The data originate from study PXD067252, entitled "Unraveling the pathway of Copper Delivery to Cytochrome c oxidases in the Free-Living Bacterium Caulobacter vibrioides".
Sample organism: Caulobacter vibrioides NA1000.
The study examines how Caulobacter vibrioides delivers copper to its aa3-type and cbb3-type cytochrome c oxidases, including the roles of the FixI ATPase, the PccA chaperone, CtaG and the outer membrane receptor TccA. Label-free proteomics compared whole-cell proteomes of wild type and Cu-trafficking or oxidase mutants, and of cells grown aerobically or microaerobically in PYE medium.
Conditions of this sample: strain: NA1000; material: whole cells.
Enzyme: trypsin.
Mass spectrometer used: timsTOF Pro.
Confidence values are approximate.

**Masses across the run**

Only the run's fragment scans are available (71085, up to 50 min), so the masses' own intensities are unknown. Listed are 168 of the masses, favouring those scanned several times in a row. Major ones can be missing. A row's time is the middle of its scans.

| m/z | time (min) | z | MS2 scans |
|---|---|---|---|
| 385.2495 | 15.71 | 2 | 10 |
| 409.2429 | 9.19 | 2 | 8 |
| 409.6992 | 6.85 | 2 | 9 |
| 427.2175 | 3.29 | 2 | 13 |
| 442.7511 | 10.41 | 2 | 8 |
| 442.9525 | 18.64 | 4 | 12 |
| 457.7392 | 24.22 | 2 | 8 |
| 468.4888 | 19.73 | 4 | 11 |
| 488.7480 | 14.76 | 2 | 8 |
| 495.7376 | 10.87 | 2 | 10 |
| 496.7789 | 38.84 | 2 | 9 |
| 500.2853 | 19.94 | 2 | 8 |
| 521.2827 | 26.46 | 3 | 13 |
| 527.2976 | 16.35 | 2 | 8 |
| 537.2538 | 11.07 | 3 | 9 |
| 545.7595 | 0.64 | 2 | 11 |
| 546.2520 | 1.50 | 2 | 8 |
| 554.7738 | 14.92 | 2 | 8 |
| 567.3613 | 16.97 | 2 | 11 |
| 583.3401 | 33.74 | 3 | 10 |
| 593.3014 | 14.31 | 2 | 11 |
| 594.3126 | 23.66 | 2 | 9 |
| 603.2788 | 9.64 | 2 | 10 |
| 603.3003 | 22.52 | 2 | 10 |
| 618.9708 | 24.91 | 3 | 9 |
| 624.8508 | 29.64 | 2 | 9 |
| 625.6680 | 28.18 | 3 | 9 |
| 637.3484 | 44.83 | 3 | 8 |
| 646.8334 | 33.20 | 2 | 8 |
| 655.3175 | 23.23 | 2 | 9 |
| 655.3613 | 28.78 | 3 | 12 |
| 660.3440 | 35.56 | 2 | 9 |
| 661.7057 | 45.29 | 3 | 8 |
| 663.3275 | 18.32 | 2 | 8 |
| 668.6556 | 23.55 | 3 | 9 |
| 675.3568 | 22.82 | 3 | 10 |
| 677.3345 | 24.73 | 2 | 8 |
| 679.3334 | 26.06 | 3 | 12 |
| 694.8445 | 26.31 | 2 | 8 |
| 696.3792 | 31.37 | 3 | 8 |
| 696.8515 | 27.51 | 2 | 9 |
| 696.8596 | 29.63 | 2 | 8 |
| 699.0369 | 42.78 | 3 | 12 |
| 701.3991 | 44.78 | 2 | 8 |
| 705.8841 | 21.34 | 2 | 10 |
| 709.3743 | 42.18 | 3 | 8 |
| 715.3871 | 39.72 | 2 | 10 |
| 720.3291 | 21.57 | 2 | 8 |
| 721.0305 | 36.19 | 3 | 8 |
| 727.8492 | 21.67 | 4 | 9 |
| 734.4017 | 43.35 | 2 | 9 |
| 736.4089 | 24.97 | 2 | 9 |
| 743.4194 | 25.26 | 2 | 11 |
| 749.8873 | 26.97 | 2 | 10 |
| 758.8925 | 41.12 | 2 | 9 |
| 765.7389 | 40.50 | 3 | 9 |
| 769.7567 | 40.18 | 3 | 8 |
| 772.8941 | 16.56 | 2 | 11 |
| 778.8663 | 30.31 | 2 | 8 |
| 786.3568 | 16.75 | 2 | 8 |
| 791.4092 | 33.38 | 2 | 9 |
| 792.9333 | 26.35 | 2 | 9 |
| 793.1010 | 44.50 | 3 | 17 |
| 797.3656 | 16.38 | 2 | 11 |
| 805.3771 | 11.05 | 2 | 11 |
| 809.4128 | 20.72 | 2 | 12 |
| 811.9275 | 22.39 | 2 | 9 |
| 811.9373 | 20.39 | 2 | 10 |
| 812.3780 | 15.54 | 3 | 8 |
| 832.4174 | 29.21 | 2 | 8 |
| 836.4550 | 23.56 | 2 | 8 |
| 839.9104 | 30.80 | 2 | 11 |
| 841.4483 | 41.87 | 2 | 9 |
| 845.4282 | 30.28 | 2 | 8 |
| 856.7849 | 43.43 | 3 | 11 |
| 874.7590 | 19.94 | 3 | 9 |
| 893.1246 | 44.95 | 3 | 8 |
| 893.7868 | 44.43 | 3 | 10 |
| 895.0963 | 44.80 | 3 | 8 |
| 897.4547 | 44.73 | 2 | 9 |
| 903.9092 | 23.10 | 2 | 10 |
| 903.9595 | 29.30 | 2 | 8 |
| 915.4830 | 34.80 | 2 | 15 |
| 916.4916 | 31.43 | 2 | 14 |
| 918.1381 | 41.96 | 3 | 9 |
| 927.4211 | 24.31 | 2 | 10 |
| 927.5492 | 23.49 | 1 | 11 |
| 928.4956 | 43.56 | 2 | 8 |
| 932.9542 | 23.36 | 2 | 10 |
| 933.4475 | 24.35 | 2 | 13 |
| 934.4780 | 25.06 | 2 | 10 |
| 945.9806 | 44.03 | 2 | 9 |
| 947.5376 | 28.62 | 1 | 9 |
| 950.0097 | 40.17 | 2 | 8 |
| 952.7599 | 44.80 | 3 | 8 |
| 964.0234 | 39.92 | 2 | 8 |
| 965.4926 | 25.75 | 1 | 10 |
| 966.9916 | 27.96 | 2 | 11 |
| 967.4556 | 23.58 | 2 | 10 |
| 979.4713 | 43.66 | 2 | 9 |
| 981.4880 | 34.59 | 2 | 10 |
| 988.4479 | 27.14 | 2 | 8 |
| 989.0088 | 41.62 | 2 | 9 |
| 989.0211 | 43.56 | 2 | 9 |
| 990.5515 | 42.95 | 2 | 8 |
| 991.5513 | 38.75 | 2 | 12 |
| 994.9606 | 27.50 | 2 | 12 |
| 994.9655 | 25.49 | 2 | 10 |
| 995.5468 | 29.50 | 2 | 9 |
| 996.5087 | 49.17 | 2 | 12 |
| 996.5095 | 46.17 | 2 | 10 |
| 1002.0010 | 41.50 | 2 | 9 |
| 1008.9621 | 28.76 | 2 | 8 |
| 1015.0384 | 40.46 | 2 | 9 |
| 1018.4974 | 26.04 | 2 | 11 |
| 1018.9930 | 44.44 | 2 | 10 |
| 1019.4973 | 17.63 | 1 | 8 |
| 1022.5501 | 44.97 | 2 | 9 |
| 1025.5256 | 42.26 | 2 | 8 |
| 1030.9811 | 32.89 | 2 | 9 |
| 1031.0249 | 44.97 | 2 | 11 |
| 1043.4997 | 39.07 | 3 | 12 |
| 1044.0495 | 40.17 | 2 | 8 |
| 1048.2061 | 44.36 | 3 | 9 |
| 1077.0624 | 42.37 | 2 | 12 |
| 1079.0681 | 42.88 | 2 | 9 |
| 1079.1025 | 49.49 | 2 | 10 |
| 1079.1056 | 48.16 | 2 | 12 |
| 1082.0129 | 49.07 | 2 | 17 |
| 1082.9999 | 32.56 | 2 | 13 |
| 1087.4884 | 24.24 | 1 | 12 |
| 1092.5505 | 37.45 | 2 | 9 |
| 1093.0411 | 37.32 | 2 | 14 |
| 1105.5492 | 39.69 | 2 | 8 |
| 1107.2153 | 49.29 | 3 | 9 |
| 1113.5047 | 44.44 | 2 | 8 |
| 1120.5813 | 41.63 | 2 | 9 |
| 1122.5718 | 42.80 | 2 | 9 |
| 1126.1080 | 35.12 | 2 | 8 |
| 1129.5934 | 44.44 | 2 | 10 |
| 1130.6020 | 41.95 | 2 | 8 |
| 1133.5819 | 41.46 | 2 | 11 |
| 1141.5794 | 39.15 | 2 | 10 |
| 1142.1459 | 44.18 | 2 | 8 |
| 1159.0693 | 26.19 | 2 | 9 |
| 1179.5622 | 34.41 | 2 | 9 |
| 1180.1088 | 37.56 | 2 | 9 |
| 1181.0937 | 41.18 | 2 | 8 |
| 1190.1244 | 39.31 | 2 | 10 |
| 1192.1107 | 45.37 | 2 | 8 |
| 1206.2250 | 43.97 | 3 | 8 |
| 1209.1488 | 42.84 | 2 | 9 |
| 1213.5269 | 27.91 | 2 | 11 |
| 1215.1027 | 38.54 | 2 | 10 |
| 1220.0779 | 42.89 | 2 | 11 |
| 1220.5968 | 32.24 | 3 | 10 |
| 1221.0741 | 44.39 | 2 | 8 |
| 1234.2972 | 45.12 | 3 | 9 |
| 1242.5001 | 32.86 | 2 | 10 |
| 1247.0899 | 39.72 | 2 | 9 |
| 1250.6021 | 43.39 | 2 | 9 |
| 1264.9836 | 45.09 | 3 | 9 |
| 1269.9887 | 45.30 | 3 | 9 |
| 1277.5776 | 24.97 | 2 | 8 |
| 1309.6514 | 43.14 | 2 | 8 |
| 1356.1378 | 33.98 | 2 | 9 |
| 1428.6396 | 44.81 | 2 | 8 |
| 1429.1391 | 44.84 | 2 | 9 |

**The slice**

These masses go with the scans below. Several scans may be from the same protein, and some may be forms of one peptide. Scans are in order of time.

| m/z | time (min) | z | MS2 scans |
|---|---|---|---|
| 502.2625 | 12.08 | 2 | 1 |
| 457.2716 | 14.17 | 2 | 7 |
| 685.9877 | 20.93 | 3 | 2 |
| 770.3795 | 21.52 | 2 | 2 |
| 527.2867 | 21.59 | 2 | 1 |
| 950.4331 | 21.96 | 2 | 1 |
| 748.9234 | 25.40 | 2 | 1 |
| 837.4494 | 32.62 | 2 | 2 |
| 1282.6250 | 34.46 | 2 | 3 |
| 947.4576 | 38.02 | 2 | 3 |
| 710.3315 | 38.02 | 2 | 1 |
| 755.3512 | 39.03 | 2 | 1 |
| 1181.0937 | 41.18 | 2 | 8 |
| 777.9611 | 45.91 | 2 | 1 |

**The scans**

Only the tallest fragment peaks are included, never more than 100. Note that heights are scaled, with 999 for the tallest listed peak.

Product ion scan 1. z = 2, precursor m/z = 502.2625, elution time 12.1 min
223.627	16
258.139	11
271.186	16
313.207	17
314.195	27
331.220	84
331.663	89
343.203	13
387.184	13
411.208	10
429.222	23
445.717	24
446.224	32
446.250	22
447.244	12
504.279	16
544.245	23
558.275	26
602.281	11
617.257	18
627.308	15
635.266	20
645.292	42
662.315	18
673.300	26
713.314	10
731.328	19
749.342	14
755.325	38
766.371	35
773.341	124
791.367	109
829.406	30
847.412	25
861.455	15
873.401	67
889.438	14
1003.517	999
Matched peaks:
- 331.220: y2+
- 446.250: y3+
- 662.315: y5+
- 331.663: y5++
- 791.367: y6+
- 445.717: y7++
- 558.275: b5+
- 673.300: b6+
- 829.406: b7+
- 313.207: y2-H2O+
- 314.195: y2-NH3+
- 429.222: y3-NH3+
- 544.245: y4-NH3+
- 645.292: y5-NH3+
- 773.341: y6-H2O+
- 387.184: y6-H2O++
- 873.401: y7-NH3+
- 1003.517: precursor+
ID: LVETDDRR
How sure: very high, 99%
Also possible: none in contention
Protein: Magnesium and cobalt efflux protein corB (CCNA_03112, A0A0H3CDZ1)

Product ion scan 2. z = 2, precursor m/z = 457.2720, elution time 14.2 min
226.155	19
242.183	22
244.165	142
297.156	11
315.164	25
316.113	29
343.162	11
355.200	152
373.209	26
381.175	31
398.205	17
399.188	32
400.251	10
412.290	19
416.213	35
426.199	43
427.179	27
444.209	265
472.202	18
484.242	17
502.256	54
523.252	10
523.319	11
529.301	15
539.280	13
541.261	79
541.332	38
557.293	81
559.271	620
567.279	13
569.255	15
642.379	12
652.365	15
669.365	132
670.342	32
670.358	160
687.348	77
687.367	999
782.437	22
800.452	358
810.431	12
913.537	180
Matched peaks:
- 244.165: y2+
- 373.209: y3+
- 502.256: y4+
- 559.271: y5+
- 687.367: y6+
- 800.452: y7+
- 412.290: b4+
- 541.332: b5+
- 226.155: y2-H2O+
- 355.200: y3-H2O+
- 484.242: y4-H2O+
- 541.261: y5-H2O+
- 669.365: y6-H2O+
- 670.342: y6-NH3+
- 782.437: y7-H2O+
- 523.319: b5-H2O+
- 652.365: b6-H2O+
- 913.537: precursor+
- 297.156: internal-KGE-H2O
- 315.164: internal-KGE
- 316.113: internal-GEE
- 444.209: internal-KGEE
ID: LLKGEEPK
How sure: very high, 99%
Also possible: none in contention
Protein: Glycerol-3-phosphate acyltransferase (plsY, B8GZK4)

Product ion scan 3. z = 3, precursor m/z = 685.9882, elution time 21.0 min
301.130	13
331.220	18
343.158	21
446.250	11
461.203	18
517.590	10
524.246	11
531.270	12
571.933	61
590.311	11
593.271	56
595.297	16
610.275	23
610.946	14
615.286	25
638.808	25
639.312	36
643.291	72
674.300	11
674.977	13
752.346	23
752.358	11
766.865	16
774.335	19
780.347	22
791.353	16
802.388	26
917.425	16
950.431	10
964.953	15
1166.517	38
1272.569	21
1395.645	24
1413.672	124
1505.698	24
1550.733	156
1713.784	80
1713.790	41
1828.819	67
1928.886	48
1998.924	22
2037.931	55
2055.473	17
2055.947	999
Against scan 1, this peptide measures about 1052.43 Da heavier. Shared peaks include scan 1's y2+, y3+ and y6+.
Matched peaks:
- 331.220: y2+
- 446.250: y3+
- 791.353: y6+
- 595.297: y10++
- 638.808: y11++
- 1413.672: y12+
- 1550.733: y13+
- 1713.790: y14+
- 1828.819: y15+
- 610.275: y15+++
- 1998.924: y17+
- 343.158: b4+
- 643.291: b6+
- 780.347: b7+
- 1166.517: b11+
- 774.335: y6-NH3+
- 1395.645: y12-H2O+
- 766.865: y13-H2O++
- 615.286: a6+
- 752.346: a7+
- 2055.947: precursor+
- 639.312: y11++ M+1
ID: GAVDYHHSEGLVETDDRR
How sure: very high, 99%
Also possible: none in contention
Protein: Magnesium and cobalt efflux protein corB (CCNA_03112, A0A0H3CDZ1)

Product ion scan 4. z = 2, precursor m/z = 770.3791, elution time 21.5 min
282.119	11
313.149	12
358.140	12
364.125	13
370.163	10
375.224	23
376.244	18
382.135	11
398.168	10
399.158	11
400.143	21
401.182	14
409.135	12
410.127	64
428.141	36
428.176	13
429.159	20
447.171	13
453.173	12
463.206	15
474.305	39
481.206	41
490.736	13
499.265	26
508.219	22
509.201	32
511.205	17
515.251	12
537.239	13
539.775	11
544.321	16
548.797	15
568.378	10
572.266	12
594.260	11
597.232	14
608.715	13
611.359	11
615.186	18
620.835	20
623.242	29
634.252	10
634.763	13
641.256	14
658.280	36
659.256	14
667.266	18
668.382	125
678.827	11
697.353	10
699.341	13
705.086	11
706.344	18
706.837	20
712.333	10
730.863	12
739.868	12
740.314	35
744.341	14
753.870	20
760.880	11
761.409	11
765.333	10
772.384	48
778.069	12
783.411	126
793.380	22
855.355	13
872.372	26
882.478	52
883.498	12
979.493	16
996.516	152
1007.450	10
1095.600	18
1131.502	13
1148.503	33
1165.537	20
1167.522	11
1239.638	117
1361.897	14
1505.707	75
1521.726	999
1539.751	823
Matched peaks:
- 474.305: y4+
- 611.359: y5+
- 668.382: y6+
- 783.411: y7+
- 882.478: y8+
- 996.516: y9+
- 1095.600: y10+
- 1239.638: y12+
- 706.344: y14++
- 358.140: b4+
- 658.280: b7+
- 872.372: b9+
- 1165.537: b12+
- 979.493: y9-NH3+
- 539.775: y10-NH3++
- 697.353: y14-H2O++
- 428.141: b5-NH3+
- 641.256: b7-NH3+
- 740.314: b8-NH3+
- 855.355: b9-NH3+
- 1148.503: b12-NH3+
- 1539.751: precursor+
ID: QGDGSVNVDGHVTVR
How sure: very high, 99%
Also possible: none in contention
Protein: Magnesium and cobalt efflux protein corB (CCNA_03112, A0A0H3CDZ1)

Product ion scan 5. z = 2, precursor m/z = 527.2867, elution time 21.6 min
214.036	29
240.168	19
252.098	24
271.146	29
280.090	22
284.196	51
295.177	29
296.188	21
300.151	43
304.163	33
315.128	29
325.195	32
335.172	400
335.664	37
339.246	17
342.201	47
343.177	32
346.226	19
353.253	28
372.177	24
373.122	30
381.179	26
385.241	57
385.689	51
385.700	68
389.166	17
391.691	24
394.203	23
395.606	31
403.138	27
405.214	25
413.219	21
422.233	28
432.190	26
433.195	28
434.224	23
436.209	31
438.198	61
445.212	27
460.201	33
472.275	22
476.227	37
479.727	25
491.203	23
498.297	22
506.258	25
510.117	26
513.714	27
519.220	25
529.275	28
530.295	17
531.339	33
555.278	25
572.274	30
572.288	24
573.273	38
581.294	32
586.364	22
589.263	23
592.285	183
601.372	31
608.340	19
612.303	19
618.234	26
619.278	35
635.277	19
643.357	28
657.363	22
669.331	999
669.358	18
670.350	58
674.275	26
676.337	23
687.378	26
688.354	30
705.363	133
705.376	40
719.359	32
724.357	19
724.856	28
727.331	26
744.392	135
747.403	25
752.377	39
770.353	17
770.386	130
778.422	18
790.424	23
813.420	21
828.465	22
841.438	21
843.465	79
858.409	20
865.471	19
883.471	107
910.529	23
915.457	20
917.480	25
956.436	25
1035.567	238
Matched peaks:
- 572.274: y6+
- 669.331: y7+
- 335.172: y7++
- 770.386: y8+
- 385.689: y8++
- 883.471: y9+
- 284.196: b3+
- 385.241: b4+
- 343.177: y3-H2O+
- 752.377: y8-H2O+
- 438.198: internal-PGPGE
ID: AVLTPGPGEGR
How sure: high, 90%
Also possible: none in contention
Protein: CAAX prenyl protease 2/Lysostaphin resistance protein A-like domain-containing protein (CCNA_03170, A0A0H3CBL6)

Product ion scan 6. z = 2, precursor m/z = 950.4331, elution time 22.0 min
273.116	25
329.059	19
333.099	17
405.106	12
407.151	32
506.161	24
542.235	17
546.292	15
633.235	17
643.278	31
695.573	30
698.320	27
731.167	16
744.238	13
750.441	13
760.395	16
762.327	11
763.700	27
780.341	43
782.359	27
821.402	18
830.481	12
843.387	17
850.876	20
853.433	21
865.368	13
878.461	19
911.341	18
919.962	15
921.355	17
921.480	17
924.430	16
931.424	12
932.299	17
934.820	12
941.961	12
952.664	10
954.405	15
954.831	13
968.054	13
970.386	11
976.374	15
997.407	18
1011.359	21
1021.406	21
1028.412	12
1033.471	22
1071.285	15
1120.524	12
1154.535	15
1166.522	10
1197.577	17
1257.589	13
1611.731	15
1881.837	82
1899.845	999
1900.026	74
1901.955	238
Compared with scan 3, this peptide measures about 156.09 Da lighter. Recurring here: scan 3's b6+, b7+ and b11+. Moved by the same mass: scan 3's y12+ to 1257.589 (y11+ here).
Matched peaks:
- 1033.471: y9+
- 1120.524: y10+
- 1257.589: y11+
- 643.278: b6+
- 780.341: b7+
- 1166.522: b11+
- 273.116: y2-NH3+
- 762.327: b7-H2O+
- 1899.845: precursor+
ID: GAVDYHHSEGLVETDDR
How sure: high, 90%
Also possible: none in contention
Protein: Magnesium and cobalt efflux protein corB (CCNA_03112, A0A0H3CDZ1)

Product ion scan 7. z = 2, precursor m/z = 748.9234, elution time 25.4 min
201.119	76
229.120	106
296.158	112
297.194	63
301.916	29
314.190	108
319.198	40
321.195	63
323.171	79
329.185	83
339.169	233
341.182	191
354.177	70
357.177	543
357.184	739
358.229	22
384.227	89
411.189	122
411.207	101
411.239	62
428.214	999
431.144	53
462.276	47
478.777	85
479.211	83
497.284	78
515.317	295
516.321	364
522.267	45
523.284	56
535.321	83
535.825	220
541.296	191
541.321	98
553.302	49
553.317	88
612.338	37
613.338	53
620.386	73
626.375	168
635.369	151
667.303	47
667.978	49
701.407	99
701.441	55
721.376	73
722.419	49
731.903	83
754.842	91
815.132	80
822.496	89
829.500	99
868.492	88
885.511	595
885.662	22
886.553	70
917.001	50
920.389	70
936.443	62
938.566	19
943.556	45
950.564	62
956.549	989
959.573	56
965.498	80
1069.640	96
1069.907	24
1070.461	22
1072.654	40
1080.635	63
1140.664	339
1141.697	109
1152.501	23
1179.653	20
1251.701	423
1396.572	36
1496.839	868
Matched peaks:
- 956.549: y8+
- 478.777: y8++
- 1069.640: y9+
- 535.321: y9++
- 1140.664: y10+
- 357.177: b3+
- 428.214: b4+
- 541.296: b5+
- 938.566: b8+
- 339.169: b3-H2O+
- 411.189: b4-NH3+
- 523.284: b5-H2O+
- 329.185: a3+
- 1496.839: precursor+
ID: ENIALRLKGEEPK
How sure: low, 50%
Also possible: something else, low, 50%

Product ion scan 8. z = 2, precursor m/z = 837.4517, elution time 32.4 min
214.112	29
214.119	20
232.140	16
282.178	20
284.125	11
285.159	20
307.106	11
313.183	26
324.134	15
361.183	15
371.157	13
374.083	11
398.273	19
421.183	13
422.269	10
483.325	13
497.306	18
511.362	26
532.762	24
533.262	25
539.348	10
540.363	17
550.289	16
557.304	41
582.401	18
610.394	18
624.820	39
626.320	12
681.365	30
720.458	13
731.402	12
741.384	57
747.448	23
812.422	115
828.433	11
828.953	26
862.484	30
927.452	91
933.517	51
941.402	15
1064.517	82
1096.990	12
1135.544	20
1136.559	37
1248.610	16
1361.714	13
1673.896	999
Matched peaks:
- 232.140: y2+
- 361.183: y3+
- 557.304: y5+
- 741.384: y7+
- 812.422: y8+
- 927.452: y9+
- 1064.517: y10+
- 532.762: y10++
- 1135.544: y11+
- 1248.610: y12+
- 624.820: y12++
- 1361.714: y13+
- 681.365: y13++
- 214.119: b3+
- 313.183: b4+
- 539.348: b6+
- 610.394: b7+
- 747.448: b8+
- 862.484: b9+
- 933.517: b10+
- 626.320: y6-H2O+
- 550.289: b12-H2O++
- 511.362: a6+
- 582.401: a7+
- 828.433: precursor-H2O++
- 828.953: precursor-NH3++
- 1673.896: precursor+
- 284.125: internal-DAP
- 371.157: internal-DAPS
- 421.183: internal-HDAP
- 533.262: y10++ M+1
ID: GGVVLLAHDAPSPVEGR
How sure: very high, 99%
Also possible: none in contention
Protein: BatA-related transmembrane protein (CCNA_02919, A0A0H3CAB1)

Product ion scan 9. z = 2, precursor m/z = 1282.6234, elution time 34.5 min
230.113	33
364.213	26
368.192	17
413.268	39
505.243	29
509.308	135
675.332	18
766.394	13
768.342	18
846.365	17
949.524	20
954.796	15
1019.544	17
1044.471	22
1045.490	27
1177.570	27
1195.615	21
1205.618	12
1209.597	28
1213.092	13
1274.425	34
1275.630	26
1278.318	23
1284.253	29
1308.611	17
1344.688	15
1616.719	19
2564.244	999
Matched peaks:
- 509.308: y5+
- 1019.544: y10+
- 1205.618: y12+
- 505.243: b6+
- 1044.471: b12+
- 1616.719: b18+
- 2564.244: precursor+
ID: AAAGAYAGPDQAPAFDAAPVDQPPPAK
How sure: low, 60%
Also possible: something else, low, 40%
Protein: BatA-related transmembrane protein (CCNA_02919, A0A0H3CAB1), if the peptide is right

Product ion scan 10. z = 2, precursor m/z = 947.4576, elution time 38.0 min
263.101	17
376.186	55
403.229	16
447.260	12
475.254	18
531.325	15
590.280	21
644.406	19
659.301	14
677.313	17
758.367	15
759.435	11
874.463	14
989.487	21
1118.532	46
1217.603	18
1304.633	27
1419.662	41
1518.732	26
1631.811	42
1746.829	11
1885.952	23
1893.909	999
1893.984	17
Matched peaks:
- 403.229: y3+
- 531.325: y4+
- 644.406: y5+
- 759.435: y6+
- 874.463: y7+
- 989.487: y8+
- 1118.532: y9+
- 1217.603: y10+
- 1304.633: y11+
- 1419.662: y12+
- 1518.732: y13+
- 1631.811: y14+
- 1746.829: y15+
- 263.101: b2+
- 376.186: b3+
- 475.254: b4+
- 590.280: b5+
- 677.313: b6+
- 659.301: b6-H2O+
- 758.367: b7-H2O+
- 447.260: a4+
- 1893.909: precursor+
ID: FDLVDSVEDDDLKVER
How sure: very high, 99%
Also possible: none in contention
Protein: HesB protein family (CCNA_02088, A0A0H3C9R3)

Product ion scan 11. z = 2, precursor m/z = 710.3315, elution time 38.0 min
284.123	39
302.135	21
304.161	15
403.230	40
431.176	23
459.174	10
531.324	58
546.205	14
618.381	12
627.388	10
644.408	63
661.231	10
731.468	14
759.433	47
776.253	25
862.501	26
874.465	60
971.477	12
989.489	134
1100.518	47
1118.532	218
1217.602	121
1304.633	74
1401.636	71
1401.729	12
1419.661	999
Against scan 10, the neutral mass is about 474.25 Da lighter. The peaks in common include that scan's y4+, y5+, y6+, y7+, y8+, y9+, y10+ and y11+.
Matched peaks:
- 304.161: y2+
- 403.230: y3+
- 531.324: y4+
- 644.408: y5+
- 759.433: y6+
- 874.465: y7+
- 989.489: y8+
- 1118.532: y9+
- 1217.602: y10+
- 1304.633: y11+
- 302.135: b3+
- 431.176: b4+
- 546.205: b5+
- 661.231: b6+
- 776.253: b7+
- 627.388: y5-NH3+
- 971.477: y8-H2O+
- 1100.518: y9-H2O+
- 284.123: b3-H2O+
- 1419.661: precursor+
- 459.174: internal-VEDD
ID: DSVEDDDLKVER
How sure: very high, 99%
Also possible: none in contention
Protein: HesB protein family (CCNA_02088, A0A0H3C9R3)

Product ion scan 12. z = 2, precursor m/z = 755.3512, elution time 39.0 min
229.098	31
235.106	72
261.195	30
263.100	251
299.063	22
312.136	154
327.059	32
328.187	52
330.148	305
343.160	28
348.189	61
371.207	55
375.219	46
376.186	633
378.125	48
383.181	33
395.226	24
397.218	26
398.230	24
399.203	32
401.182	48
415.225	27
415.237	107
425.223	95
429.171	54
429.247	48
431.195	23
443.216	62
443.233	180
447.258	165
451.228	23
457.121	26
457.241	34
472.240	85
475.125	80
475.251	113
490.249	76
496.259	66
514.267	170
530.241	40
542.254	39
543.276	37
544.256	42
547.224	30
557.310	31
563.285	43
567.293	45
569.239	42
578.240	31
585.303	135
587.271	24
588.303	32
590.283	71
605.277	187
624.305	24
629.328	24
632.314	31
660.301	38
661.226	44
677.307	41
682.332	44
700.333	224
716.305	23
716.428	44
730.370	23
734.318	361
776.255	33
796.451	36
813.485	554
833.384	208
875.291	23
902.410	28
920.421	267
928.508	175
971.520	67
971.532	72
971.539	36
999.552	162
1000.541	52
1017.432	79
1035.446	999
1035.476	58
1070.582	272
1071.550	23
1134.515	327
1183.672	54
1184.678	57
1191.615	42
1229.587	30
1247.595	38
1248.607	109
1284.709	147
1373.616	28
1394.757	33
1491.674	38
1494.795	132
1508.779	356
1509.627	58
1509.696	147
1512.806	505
Relative to scan 10, the neutral mass is about 384.21 Da lighter. Recurring here: scan 10's b2+, b3+, b4+, b5+ and b6+. Moved by the same mass: that scan's y6+ to 375.219 (y3+ here), y7+ to 490.249 (y4+ here), y8+ to 605.277 (y5+ here), y9+ to 734.318 (y6+ here), y10+ to 833.384 (y7+ here).
Matched peaks:
- 375.219: y3+
- 490.249: y4+
- 605.277: y5+
- 734.318: y6+
- 833.384: y7+
- 920.421: y8+
- 1035.446: y9+
- 1134.515: y10+
- 1247.595: y11+
- 624.305: y11++
- 263.100: b2+
- 376.186: b3+
- 475.251: b4+
- 590.283: b5+
- 677.307: b6+
- 472.240: y4-H2O+
- 587.271: y5-H2O+
- 716.305: y6-H2O+
- 902.410: y8-H2O+
- 1017.432: y9-H2O+
- 1229.587: y11-H2O+
- 457.241: b4-H2O+
- 235.106: a2+
- 348.189: a3+
- 447.258: a4+
- 1509.696: precursor+
- 328.187: internal-DLV
- 475.125: internal-EDDD
ID: FDLVDSVEDDDLK
How sure: very high, 99%
Also possible: none in contention
Protein: HesB protein family (CCNA_02088, A0A0H3C9R3)

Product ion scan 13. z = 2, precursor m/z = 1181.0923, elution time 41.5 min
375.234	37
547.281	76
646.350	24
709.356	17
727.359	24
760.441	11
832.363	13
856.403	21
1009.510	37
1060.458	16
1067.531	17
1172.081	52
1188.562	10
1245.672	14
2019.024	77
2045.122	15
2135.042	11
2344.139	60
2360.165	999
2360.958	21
Matched peaks: -
ID: no peptide assigned

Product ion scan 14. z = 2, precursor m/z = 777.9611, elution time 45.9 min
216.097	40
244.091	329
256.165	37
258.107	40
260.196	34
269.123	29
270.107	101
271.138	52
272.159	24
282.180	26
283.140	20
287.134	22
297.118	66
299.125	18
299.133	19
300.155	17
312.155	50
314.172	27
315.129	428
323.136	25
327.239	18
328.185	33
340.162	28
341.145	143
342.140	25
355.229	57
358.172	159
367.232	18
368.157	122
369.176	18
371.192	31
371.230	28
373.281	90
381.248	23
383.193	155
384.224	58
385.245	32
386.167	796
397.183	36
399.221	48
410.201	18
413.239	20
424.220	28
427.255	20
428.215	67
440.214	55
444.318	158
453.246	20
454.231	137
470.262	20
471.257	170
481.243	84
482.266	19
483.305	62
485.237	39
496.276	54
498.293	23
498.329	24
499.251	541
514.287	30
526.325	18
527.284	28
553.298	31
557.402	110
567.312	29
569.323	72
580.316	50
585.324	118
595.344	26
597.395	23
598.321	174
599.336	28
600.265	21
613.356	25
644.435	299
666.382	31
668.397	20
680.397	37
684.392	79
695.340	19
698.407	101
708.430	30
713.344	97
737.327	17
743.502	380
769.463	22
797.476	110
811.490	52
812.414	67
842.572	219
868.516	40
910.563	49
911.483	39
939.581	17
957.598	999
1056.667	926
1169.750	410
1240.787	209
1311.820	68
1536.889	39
Matched peaks:
- 260.196: y2+
- 373.281: y3+
- 444.318: y4+
- 557.402: y5+
- 644.435: y6+
- 743.502: y7+
- 842.572: y8+
- 957.598: y9+
- 1056.667: y10+
- 1169.750: y11+
- 1240.787: y12+
- 1311.820: y13+
- 244.091: b3+
- 315.129: b4+
- 386.167: b5+
- 499.251: b6+
- 598.321: b7+
- 713.344: b8+
- 812.414: b9+
- 911.483: b10+
- 939.581: y9-H2O+
- 297.118: b4-H2O+
- 368.157: b5-H2O+
- 481.243: b6-H2O+
- 695.340: b8-H2O+
- 216.097: a3+
- 287.134: a4+
- 358.172: a5+
- 471.257: a6+
- 256.165: internal-AAL
- 271.138: internal-GAAA
- 272.159: internal-SLA
- 314.172: internal-VDV
- 328.185: internal-LVD
- 371.230: internal-VSLA
- 385.245: internal-SLAL
- 399.221: internal-ALVD
- 413.239: internal-VDVV
- 427.255: internal-LVDV
ID: DGAAALVDVVSLALLK
How sure: very high, 99%
Also possible: none in contention
Protein: HesB protein family (CCNA_02088, A0A0H3C9R3)

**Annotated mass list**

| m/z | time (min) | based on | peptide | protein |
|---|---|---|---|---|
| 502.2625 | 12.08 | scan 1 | LVETDDRR | Magnesium and cobalt efflux protein corB (A0A0H3CDZ1) |
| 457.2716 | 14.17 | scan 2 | LLKGEEPK | plsY |
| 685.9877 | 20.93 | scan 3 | GAVDYHHSEGLVETDDRR | Magnesium and cobalt efflux protein corB (A0A0H3CDZ1) |
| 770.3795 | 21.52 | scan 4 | QGDGSVNVDGHVTVR | Magnesium and cobalt efflux protein corB (A0A0H3CDZ1) |
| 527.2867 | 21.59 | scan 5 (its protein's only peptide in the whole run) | AVLTPGPGEGR | CAAX prenyl protease 2/Lysostaphin resistance protein A-like domain-containing protein (A0A0H3CBL6) (rests on one peptide) |
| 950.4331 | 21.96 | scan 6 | GAVDYHHSEGLVETDDR | Magnesium and cobalt efflux protein corB (A0A0H3CDZ1) |
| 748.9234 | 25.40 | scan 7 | ENIALRLKGEEPK (only a guess) | - |
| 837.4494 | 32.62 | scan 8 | GGVVLLAHDAPSPVEGR | BatA-related transmembrane protein (A0A0H3CAB1) |
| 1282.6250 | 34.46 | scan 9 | AAAGAYAGPDQAPAFDAAPVDQPPPAK (uncertain) | BatA-related transmembrane protein (A0A0H3CAB1), if the peptide is right |
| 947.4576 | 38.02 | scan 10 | FDLVDSVEDDDLKVER | HesB protein family (A0A0H3C9R3) |
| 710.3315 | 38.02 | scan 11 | DSVEDDDLKVER | HesB protein family (A0A0H3C9R3) |
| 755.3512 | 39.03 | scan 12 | FDLVDSVEDDDLK | HesB protein family (A0A0H3C9R3) |
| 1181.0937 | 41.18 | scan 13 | unassigned | - |
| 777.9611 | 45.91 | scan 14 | DGAAALVDVVSLALLK | HesB protein family (A0A0H3C9R3) |

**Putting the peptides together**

- Scans 1, 3, 4 and 6: 4 peptides of Magnesium and cobalt efflux protein corB (CCNA_03112, A0A0H3CDZ1). These scans cover residues 176-193 and 346-360 of its 428 residues.
- Scans 10, 11, 12 and 14: 4 peptides of HesB protein family (CCNA_02088, A0A0H3C9R3). These scans cover residues 45-76 of its 110 residues.